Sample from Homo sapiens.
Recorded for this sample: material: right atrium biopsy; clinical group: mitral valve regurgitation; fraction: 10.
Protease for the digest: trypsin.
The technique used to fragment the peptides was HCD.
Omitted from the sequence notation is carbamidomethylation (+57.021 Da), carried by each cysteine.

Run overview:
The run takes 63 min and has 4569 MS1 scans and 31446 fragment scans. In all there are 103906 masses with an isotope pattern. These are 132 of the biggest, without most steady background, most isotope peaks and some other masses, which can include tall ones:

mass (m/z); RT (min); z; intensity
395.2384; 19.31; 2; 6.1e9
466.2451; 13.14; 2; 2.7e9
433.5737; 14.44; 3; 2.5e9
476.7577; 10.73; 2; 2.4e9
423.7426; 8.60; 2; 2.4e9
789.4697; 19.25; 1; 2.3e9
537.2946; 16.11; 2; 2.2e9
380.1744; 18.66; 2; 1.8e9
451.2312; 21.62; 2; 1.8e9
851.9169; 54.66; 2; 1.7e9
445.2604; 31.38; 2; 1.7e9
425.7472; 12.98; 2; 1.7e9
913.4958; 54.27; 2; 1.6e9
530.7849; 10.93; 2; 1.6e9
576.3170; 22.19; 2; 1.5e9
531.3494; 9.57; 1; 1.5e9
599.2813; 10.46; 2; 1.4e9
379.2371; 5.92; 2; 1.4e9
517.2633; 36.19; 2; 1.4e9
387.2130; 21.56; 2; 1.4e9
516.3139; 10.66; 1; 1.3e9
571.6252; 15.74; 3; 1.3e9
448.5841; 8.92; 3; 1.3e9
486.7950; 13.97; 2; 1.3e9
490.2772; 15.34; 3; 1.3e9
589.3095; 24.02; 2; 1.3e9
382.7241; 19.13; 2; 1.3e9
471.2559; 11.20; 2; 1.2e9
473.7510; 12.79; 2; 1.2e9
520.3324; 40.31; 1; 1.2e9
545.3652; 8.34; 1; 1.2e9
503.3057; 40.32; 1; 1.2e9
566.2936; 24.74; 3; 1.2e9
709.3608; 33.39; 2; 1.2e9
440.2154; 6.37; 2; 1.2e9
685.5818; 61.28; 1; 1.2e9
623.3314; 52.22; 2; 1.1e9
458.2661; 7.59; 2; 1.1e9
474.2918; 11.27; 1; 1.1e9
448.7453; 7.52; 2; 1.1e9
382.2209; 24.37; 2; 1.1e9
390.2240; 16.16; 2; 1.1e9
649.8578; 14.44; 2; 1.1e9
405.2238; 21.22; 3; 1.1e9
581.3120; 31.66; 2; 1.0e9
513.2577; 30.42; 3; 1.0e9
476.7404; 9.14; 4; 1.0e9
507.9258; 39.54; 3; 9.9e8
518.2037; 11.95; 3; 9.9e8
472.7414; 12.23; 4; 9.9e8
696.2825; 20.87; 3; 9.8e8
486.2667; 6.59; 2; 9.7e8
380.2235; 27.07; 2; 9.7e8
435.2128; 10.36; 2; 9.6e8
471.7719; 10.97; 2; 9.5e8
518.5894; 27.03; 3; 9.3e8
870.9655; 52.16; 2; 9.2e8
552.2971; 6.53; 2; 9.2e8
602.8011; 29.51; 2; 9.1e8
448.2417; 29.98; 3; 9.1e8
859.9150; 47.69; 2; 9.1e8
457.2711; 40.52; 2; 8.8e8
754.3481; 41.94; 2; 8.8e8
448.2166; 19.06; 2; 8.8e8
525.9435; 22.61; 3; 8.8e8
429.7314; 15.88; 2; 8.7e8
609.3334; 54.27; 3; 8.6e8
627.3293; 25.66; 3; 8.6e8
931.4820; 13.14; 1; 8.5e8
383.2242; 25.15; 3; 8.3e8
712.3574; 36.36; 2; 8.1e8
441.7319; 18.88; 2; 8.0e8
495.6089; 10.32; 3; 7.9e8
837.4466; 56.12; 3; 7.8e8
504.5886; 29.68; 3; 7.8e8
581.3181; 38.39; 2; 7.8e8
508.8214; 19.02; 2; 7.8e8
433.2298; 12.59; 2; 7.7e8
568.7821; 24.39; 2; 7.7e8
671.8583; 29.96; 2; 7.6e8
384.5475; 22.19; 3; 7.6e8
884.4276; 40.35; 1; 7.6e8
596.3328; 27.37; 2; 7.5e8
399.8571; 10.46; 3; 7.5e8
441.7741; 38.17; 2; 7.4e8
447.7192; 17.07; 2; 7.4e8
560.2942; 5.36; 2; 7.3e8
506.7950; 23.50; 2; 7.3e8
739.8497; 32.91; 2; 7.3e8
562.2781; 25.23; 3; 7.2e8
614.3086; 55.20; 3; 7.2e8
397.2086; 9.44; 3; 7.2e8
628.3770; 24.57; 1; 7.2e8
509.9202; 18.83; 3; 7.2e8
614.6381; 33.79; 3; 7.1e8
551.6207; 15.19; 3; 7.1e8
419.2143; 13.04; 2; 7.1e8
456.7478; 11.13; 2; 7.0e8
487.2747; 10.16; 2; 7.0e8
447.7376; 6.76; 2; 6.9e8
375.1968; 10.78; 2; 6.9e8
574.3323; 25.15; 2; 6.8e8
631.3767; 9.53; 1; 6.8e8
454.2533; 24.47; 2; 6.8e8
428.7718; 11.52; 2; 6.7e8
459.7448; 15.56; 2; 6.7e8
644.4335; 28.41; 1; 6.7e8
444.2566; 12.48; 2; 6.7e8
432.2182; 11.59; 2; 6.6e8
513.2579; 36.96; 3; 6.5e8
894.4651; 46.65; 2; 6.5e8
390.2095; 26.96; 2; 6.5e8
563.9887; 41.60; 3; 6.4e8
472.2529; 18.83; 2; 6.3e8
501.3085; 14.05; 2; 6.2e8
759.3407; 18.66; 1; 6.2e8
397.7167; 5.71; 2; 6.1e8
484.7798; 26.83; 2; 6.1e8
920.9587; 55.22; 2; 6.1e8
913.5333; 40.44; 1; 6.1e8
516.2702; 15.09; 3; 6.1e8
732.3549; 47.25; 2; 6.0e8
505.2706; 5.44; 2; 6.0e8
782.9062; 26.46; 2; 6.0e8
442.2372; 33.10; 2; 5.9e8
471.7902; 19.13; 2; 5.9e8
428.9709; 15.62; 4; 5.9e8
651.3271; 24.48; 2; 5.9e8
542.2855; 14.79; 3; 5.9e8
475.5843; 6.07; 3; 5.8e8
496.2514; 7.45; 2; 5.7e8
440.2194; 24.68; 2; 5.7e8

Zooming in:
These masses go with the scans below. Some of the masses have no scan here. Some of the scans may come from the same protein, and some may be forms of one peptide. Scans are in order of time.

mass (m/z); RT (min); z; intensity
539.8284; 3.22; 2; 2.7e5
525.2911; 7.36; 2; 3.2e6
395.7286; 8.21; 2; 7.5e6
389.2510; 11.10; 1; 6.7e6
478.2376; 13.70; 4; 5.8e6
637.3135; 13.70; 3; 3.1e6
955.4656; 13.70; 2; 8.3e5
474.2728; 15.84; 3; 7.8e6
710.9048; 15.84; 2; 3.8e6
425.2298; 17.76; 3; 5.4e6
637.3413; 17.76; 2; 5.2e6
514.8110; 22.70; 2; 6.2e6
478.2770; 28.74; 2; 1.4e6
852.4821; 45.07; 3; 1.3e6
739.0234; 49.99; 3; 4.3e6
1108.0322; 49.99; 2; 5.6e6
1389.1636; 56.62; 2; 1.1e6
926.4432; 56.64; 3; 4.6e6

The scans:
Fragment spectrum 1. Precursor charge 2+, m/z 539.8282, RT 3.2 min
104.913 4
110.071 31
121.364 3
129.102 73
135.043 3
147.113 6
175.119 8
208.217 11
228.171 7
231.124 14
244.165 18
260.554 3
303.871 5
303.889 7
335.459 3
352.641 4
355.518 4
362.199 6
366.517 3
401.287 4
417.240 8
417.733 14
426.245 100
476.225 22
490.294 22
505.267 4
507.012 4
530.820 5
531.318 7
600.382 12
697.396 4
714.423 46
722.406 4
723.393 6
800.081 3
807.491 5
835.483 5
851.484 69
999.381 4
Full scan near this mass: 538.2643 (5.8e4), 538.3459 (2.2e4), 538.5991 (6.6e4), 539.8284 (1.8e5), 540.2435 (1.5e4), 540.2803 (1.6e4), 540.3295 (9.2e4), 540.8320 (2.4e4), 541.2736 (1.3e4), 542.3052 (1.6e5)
Peak annotations:
ion	m/z
y1 +K	147.113
y2 +P	244.165
y5 +SRL	600.382
y6 +N	714.423
y7 +H	851.484
y7++	426.245
y8++ +K	490.294
b2 +VK	228.171
b6	722.406
b7 +L	835.483
y1-H2O	129.102
y6-NH3	697.396
y7-H2O++	417.240
y7-NH3++	417.733
a7	807.491
prec-H2O++	530.820
prec-NH3++	531.318
immonium H	110.071
Proposed peptide: VKHNSRLPK
Match probability: 0.99

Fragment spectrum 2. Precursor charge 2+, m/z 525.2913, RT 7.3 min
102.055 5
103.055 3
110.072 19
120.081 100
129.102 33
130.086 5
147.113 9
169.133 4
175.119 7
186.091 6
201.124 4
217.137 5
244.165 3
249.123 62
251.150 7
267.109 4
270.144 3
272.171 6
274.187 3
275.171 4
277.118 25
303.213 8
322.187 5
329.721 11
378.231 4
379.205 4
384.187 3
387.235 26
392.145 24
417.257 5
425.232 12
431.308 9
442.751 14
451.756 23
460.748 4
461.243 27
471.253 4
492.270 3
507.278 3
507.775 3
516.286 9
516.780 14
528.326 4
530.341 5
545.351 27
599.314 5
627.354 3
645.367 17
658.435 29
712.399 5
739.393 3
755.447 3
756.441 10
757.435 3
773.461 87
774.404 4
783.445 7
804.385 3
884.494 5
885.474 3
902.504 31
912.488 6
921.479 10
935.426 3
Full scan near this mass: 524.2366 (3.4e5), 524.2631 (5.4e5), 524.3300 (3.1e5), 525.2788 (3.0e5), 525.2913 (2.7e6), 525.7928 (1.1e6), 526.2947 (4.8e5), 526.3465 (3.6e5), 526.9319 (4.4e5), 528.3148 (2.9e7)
Peak annotations:
ion	m/z
y1 +K	147.113
y2 +R	303.213
y3 +K	431.308
y4 +N	545.351
y5 +L	658.435
y5++	329.721
y6 +D	773.461
y6++	387.235
y7 +E	902.504
y7++	451.756
b2 +FE	277.118
b3 +D	392.145
y1-H2O	129.102
y1-NH3	130.086
y4-NH3	528.326
y6-H2O	755.447
y6-NH3	756.441
y6-H2O++	378.231
y7-H2O	884.494
y7-H2O++	442.751
a2	249.123
prec-H2O++	516.286
prec-NH3++	516.780
internal DLNK	471.253
immonium E	102.055
immonium F	120.081
Proposed peptide: FEDLNKRK
Match probability: 0.99

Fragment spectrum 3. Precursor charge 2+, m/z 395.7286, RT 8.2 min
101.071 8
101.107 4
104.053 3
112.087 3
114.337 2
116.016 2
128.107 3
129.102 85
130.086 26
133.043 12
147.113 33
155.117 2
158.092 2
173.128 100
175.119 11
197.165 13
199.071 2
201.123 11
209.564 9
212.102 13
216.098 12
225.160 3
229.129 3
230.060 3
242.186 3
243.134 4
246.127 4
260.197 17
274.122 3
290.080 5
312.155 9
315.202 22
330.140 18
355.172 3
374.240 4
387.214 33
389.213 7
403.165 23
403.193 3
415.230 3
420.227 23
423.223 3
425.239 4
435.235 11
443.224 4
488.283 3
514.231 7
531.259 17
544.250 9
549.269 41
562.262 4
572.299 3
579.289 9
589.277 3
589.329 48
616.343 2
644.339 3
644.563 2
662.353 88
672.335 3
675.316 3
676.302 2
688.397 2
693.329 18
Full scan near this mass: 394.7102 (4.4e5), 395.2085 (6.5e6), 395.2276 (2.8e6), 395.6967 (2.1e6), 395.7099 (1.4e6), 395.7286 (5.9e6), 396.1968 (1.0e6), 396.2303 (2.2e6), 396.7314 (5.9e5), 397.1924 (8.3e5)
Peak annotations:
ion	m/z
y1 +K	147.113
y2 +L	260.197
y3 +N	374.240
y4 +N	488.283
y5 +T	589.329
y6 +V	688.397
b2 +TV	201.123
y1-H2O	129.102
y1-NH3	130.086
y2-H2O	242.186
y5-NH3	572.299
a2	173.128
internal TNN	330.140
internal TNNL	443.224
immonium K	101.107
Proposed peptide: TVTNNLK isolated at M+1
Match probability: 0.90
Alternative assignments: KSSMPIK 0.05
Different peptides fit this precursor.

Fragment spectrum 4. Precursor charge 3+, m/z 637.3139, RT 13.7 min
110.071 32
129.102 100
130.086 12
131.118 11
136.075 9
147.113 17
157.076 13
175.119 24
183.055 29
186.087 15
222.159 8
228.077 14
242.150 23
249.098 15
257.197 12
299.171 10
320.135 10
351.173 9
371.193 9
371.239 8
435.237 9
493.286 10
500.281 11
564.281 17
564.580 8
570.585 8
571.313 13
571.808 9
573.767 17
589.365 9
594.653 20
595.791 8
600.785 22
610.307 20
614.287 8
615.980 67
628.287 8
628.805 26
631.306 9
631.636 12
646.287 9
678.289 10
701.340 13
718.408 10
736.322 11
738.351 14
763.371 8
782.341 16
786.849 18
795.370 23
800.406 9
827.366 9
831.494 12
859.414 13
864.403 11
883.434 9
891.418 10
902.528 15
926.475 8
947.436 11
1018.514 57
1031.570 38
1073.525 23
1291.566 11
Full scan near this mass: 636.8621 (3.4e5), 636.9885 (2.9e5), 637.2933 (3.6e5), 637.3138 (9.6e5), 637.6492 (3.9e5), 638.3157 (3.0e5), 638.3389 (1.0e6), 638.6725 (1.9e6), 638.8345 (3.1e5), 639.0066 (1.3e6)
Peak annotations:
ion	m/z
y1 +R	175.119
y3 +IM[+15.9949]	435.237
y4 +E	564.281
y5 +H	701.340
y5++	351.173
y6 +Y	864.403
y10++	678.289
y13++ +NAI	827.366
y14++ +K	891.418
b2 +KK	257.197
b2++	129.102
b3 +N	371.239
b12++	738.351
y4-CH4SO	500.281
y6-CH4SO	800.406
y7-CH4SO	947.436
y10-CH4SO	1291.566
y10-CH4SO++	646.287
y13-CH4SO++	795.370
y14-CH4SO++	859.414
prec-CH4SO+++	615.980
prec-H2O+++	631.306
prec-NH3+++	631.636
internal NAI	299.171
immonium H	110.071
immonium Y	136.075
Proposed peptide: KKNAINTEM[+15.9949]YHEIM[+15.9949]R
Match probability: 0.99

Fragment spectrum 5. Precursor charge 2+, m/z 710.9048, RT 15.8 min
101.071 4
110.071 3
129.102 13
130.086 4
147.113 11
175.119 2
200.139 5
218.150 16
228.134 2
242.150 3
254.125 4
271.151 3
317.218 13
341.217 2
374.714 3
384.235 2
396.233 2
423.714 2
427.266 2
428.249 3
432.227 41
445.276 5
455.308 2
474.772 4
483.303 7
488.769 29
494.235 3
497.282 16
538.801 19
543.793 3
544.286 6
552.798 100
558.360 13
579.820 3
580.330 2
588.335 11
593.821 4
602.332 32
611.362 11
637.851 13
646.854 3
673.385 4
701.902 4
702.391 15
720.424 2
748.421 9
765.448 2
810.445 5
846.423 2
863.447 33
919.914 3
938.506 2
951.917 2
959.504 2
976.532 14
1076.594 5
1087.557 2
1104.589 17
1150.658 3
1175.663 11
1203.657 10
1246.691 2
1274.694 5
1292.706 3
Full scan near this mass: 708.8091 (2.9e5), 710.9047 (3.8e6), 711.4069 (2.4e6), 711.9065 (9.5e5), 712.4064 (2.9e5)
Peak annotations:
ion	m/z
y1 +K	147.113
y2 +A	218.150
y3 +V	317.218
y4 +Q	445.276
y5 +L	558.360
y6 +D	673.385
y7 +H	810.445
y8 +Q	938.506
y10 +LV	1150.658
b2 +NR	271.151
b3 +L	384.235
b4 +V	483.303
b5 +Q	611.362
b6 +H	748.421
b6++	374.714
b7 +D	863.447
b7++	432.227
b8 +L	976.532
b8++	488.769
b9 +Q	1104.589
b9++	552.798
b10 +V	1203.657
b10++	602.332
b11 +A	1274.694
b11++	637.851
y1-H2O	129.102
y1-NH3	130.086
y2-H2O	200.139
y4-H2O	427.266
y4-NH3	428.249
b2-NH3	254.125
b7-NH3	846.423
b7-NH3++	423.714
b8-NH3	959.504
b9-NH3	1087.557
b9-H2O++	543.793
b9-NH3++	544.286
b10-NH3++	593.821
a4	455.308
a6	720.424
a9	1076.594
a10	1175.663
prec-H2O++	701.902
prec-NH3++	702.391
internal VQ	228.134
internal LQ	242.150
internal LVQ	341.217
internal QHDL	494.235
immonium Q	101.071
immonium H	110.071
Proposed peptide: NRLVQHDLQVAK
Match probability: 0.99

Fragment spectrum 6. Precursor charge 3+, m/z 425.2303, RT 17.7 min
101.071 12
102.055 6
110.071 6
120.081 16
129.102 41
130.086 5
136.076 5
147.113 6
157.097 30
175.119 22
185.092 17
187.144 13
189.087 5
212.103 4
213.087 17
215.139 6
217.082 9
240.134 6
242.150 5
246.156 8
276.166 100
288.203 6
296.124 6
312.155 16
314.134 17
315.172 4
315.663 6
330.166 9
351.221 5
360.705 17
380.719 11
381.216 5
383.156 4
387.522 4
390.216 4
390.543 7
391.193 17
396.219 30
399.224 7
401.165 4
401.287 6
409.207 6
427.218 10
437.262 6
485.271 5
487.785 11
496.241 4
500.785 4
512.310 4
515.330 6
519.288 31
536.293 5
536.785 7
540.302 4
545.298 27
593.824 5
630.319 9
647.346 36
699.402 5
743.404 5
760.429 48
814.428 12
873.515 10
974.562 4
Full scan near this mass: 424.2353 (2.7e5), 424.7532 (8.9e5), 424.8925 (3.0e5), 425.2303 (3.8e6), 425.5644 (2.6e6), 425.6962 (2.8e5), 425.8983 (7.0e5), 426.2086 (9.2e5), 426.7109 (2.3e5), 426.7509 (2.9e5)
Peak annotations:
ion	m/z
y1 +R	175.119
y2 +T	276.166
y3 +D	391.193
y4 +K	519.288
y5 +Q	647.346
y6 +L	760.429
y6++	380.719
y7 +I	873.515
y7++	437.262
y8 +T	974.562
y8++	487.785
y9++ +D	545.298
y10++ +P	593.824
y10+++	396.219
b2 +SP	185.092
b4 +DT	401.165
y5-NH3	630.319
y5-H2O++	315.172
y5-NH3++	315.663
y6-NH3	743.404
y9-H2O++	536.293
y9-NH3++	536.785
b4-H2O	383.156
b5-H2O	496.241
a2	157.097
internal TI-CO	187.144
internal DT-CO	189.087
internal PD	213.087
internal TI	215.139
internal DT	217.082
internal LQ	242.150
internal PDT-H2O	296.124
internal DTI-H2O	312.155
internal PDT	314.134
internal DTI	330.166
internal PDTI	427.218
internal LQKD	485.271
internal PDTIL	540.302
immonium Q	101.071
Proposed peptide: SPDTILQKDTR
Match probability: 0.99

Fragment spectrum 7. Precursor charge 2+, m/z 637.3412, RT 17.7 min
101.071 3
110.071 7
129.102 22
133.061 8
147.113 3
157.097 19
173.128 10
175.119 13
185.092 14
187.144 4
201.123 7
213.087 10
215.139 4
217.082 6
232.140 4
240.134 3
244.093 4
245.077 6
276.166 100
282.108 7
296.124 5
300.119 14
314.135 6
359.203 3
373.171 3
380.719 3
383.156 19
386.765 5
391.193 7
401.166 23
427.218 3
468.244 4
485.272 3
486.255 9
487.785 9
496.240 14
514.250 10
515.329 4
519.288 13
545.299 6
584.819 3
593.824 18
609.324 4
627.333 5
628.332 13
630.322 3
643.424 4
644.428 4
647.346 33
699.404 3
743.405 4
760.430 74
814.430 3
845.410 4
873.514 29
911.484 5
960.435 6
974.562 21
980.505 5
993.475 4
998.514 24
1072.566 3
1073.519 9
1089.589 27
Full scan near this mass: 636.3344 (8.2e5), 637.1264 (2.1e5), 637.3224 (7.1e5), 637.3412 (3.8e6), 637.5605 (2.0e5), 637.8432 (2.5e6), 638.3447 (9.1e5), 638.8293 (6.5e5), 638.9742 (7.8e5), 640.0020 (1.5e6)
The same neutral mass as scan 6, at another charge and at about the same time. The peaks in common include scan 6's y5, y6, y6++, y7, y8, y8++, y9++ and y10++.
Peak annotations:
ion	m/z
y1 +R	175.119
y2 +T	276.166
y3 +D	391.193
y4 +K	519.288
y5 +Q	647.346
y6 +L	760.430
y6++	380.719
y7 +I	873.514
y8 +T	974.562
y8++	487.785
y9 +D	1089.589
y9++	545.299
y10++ +P	593.824
b2 +SP	185.092
b3 +D	300.119
b4 +T	401.166
b5 +I	514.250
b6 +L	627.333
b9 +QKD	998.514
y5-NH3	630.322
y6-NH3	743.405
y9-NH3	1072.566
y10-H2O++	584.819
b3-H2O	282.108
b4-H2O	383.156
b5-H2O	496.240
b6-H2O	609.324
b9-H2O	980.505
a2	157.097
a4	373.171
a5	486.255
prec-H2O++	628.332
internal TI-CO	187.144
internal PD	213.087
internal TI	215.139
internal DT	217.082
internal PDT-H2O	296.124
internal PDT	314.135
internal PDTI	427.218
internal LQKD	485.272
immonium Q	101.071
Proposed peptide: SPDTILQKDTR
Match probability: 0.99

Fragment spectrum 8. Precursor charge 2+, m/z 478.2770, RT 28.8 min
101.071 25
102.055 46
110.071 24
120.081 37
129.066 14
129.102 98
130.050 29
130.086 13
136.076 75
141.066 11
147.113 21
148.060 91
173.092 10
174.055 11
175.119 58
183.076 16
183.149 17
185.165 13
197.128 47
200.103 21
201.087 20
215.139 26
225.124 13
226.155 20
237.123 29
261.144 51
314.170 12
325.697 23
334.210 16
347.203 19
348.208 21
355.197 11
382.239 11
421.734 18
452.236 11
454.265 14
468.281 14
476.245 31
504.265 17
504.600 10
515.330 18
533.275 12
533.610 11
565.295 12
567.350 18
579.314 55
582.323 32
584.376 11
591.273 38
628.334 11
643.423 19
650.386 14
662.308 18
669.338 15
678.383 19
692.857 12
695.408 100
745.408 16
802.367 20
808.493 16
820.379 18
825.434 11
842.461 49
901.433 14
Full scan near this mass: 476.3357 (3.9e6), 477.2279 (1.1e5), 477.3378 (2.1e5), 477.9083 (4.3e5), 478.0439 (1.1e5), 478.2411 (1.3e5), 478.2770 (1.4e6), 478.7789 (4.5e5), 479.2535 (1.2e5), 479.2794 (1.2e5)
Peak annotations:
ion	m/z
y1 +E	148.060
y2 +L	261.144
y6	745.408
y7 +P	842.461
y7++	421.734
b4	468.281
b5 +V	567.350
b6 +Q	695.408
b6++	348.208
b7 +L	808.493
y1-H2O	130.050
y7-NH3	825.434
b6-NH3	678.383
a2	183.149
internal PKE	355.197
internal PKEV	454.265
internal PKEVQ	582.323
immonium Q	101.071
immonium E	102.055
Proposed peptide: LPKEVQLE
Match probability: 0.99

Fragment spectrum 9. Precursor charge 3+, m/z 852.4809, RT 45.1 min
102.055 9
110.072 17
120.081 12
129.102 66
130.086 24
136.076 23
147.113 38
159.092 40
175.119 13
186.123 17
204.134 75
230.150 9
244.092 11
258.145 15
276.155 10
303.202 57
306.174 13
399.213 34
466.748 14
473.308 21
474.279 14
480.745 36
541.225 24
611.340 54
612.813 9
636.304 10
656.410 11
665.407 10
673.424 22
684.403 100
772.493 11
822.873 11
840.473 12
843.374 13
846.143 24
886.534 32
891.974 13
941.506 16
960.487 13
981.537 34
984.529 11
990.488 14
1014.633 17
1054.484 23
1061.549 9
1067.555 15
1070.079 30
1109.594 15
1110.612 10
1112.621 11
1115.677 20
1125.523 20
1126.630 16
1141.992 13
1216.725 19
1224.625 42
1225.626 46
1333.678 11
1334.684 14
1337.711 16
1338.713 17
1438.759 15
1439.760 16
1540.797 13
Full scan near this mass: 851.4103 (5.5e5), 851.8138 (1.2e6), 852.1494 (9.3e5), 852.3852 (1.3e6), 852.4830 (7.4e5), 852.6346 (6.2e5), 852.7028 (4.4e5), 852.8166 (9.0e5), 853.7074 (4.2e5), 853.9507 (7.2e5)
Peak annotations:
ion	m/z
y1 +K	147.113
y2 +G	204.134
y3 +V	303.202
y5 +GI	473.308
y7 +SI	673.424
y8 +V	772.493
y9 +N	886.534
y10 +K	1014.633
y11 +T	1115.677
y12 +T	1216.725
y13++ +L	665.407
b6	684.403
b9 +PAE	981.537
b10 +Q	1109.594
b11 +D	1224.625
b11++	612.813
b12 +L	1337.711
b13 +T	1438.759
b18++	984.529
y1-H2O	129.102
y1-NH3	130.086
y2-H2O	186.123
a6	656.410
prec-NH3+++	846.143
internal TK	230.150
internal QD	244.092
internal SIG	258.145
internal PAEQD	541.225
immonium E	102.055
b11 13C	1225.626
b12 13C	1338.713
b13 13C	1439.760
Proposed peptide: ALRETLPAEQDLTTKNVSIGIVGK isolated at M+2
Match probability: 0.99

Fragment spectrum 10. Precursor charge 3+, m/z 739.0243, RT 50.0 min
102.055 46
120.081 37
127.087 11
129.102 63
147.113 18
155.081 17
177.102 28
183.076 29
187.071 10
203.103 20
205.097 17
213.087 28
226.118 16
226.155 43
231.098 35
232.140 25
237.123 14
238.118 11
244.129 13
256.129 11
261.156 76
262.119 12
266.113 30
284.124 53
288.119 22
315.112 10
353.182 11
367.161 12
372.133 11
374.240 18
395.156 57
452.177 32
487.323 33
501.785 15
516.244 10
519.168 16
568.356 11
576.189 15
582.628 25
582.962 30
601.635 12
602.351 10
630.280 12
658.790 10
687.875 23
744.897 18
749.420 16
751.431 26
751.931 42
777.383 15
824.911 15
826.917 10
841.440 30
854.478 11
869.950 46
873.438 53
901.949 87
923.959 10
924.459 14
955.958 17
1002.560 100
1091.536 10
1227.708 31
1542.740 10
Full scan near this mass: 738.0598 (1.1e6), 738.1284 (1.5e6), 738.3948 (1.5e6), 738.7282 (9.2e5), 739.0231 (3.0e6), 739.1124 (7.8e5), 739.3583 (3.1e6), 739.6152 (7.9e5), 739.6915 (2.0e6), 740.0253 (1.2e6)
Peak annotations:
ion	m/z
y1 +K	147.113
y2 +N	261.156
y3 +I	374.240
y4 +L	487.323
y5 +D	602.351
y6 +F	749.420
y9 +PGV	1002.560
y9++	501.785
y11 +PK	1227.708
y12++ +M[+15.9949]	687.875
y13++ +N	744.897
y14++ +C	824.911
y15++ +P	873.438
y16++ +G	901.949
b2 +[-17.0265]-QA	183.076
b3 +T	284.124
y1-H2O	129.102
y2-NH3	244.129
y15-CH4SO++	841.440
y16-CH4SO++	869.950
b3-H2O	266.113
b4-H2O	395.156
b5-H2O	452.177
a2	155.081
a3	256.129
internal EG	187.071
internal TE-CO	203.103
internal TE-H2O	213.087
internal PK	226.155
internal TE	231.098
internal TEG	288.119
internal GPC	315.112
internal PCN	372.133
internal PGVFD	516.244
internal PCNM[+15.9949]	519.168
immonium E	102.055
immonium F	120.081
Proposed peptide: [-17.0265]-QATEGPCNM[+15.9949]PKPGVFDLINK
Match probability: 0.99

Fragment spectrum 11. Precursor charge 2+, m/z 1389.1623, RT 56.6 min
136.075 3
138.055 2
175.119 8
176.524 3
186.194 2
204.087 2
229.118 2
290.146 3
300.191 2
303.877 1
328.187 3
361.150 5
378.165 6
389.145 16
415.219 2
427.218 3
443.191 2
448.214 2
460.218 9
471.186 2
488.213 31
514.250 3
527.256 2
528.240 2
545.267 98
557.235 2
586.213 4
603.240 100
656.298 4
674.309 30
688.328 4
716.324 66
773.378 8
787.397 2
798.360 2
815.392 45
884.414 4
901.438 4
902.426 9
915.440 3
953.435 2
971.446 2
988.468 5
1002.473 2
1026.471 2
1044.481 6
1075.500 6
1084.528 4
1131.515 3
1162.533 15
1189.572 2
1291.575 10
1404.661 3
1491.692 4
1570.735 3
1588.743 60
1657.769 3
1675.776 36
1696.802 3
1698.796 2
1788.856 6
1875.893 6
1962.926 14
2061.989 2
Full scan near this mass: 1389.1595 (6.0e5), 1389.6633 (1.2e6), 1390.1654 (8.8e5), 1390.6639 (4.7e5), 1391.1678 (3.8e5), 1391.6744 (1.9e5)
Peak annotations:
ion	m/z
y1 +R	175.119
y2 +D	290.146
y4 +GT	448.214
y5 +P	545.267
y6 +E	674.309
y7 +V	773.378
y8 +Q	901.438
y9 +S	988.468
y10 +S	1075.500
y11 +S	1162.533
y12 +E	1291.575
y13 +L	1404.661
y14 +S	1491.692
y15 +P	1588.743
y16 +S	1675.776
y17 +L	1788.856
y18 +S	1875.893
y19 +S	1962.926
y20 +V	2061.989
b3 +[-17.0265]-QNY	389.145
b4 +V	488.213
b5 +D	603.240
b6 +L	716.324
b7 +V	815.392
b8 +S	902.426
b11 +SLS	1189.572
y5-H2O	527.256
y5-NH3	528.240
y6-H2O	656.298
y15-H2O	1570.735
y16-H2O	1657.769
b4-NH3	471.186
b5-NH3	586.213
b7-NH3	798.360
b8-H2O	884.414
b9-H2O	971.446
b10-H2O	1084.528
a3	361.150
a4	460.218
a6	688.328
a7	787.397
internal DL	229.118
internal LVS	300.191
internal VDL	328.187
internal YVD	378.165
internal DLVS	415.219
internal PSLE	427.218
internal PSLES	514.250
immonium Y	136.075
Proposed peptide: [-17.0265]-QNYVDLVSSLSPSLESSSQVEPGTDR
Match probability: 0.99

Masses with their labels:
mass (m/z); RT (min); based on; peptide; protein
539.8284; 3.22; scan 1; VKHNSRLPK; LXN
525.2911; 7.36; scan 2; FEDLNKRK; GNAI2 (or a close relative)
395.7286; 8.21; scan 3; TVTNNLK isolated at M+1; TPM1
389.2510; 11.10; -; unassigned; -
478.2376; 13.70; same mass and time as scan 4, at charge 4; KKNAINTEM[+15.9949]YHEIM[+15.9949]R; ECI2
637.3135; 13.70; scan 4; KKNAINTEM[+15.9949]YHEIM[+15.9949]R; ECI2
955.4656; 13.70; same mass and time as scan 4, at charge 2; KKNAINTEM[+15.9949]YHEIM[+15.9949]R; ECI2
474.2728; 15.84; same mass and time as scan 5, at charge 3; NRLVQHDLQVAK; CCDC50
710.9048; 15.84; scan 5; NRLVQHDLQVAK; CCDC50
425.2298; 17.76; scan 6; SPDTILQKDTR; EIF2S2
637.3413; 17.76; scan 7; SPDTILQKDTR; EIF2S2
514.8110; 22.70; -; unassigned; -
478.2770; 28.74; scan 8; LPKEVQLE; LXN
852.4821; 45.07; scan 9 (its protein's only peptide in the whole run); ALRETLPAEQDLTTKNVSIGIVGK isolated at M+2; PSMA1 (rests on one peptide)
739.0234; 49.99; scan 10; [-17.0265]-QATEGPCNM[+15.9949]PKPGVFDLINK; ECI2
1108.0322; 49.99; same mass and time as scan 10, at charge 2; [-17.0265]-QATEGPCNM[+15.9949]PKPGVFDLINK; ECI2
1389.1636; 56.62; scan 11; [-17.0265]-QNYVDLVSSLSPSLESSSQVEPGTDR; ECI2
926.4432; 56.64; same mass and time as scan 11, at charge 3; [-17.0265]-QNYVDLVSSLSPSLESSSQVEPGTDR; ECI2

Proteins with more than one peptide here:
- Scans 1 and 8: 2 peptides of Latexin (LXN, Q9BS40). These scans cover residues 209-222 of its 222 residues.
- Scans 4, 10 and 11: 3 peptides of Enoyl-CoA delta isomerase 2 (ECI2, O75521). These scans cover residues 71-90, 109-134 and 160-174 of its 394 residues.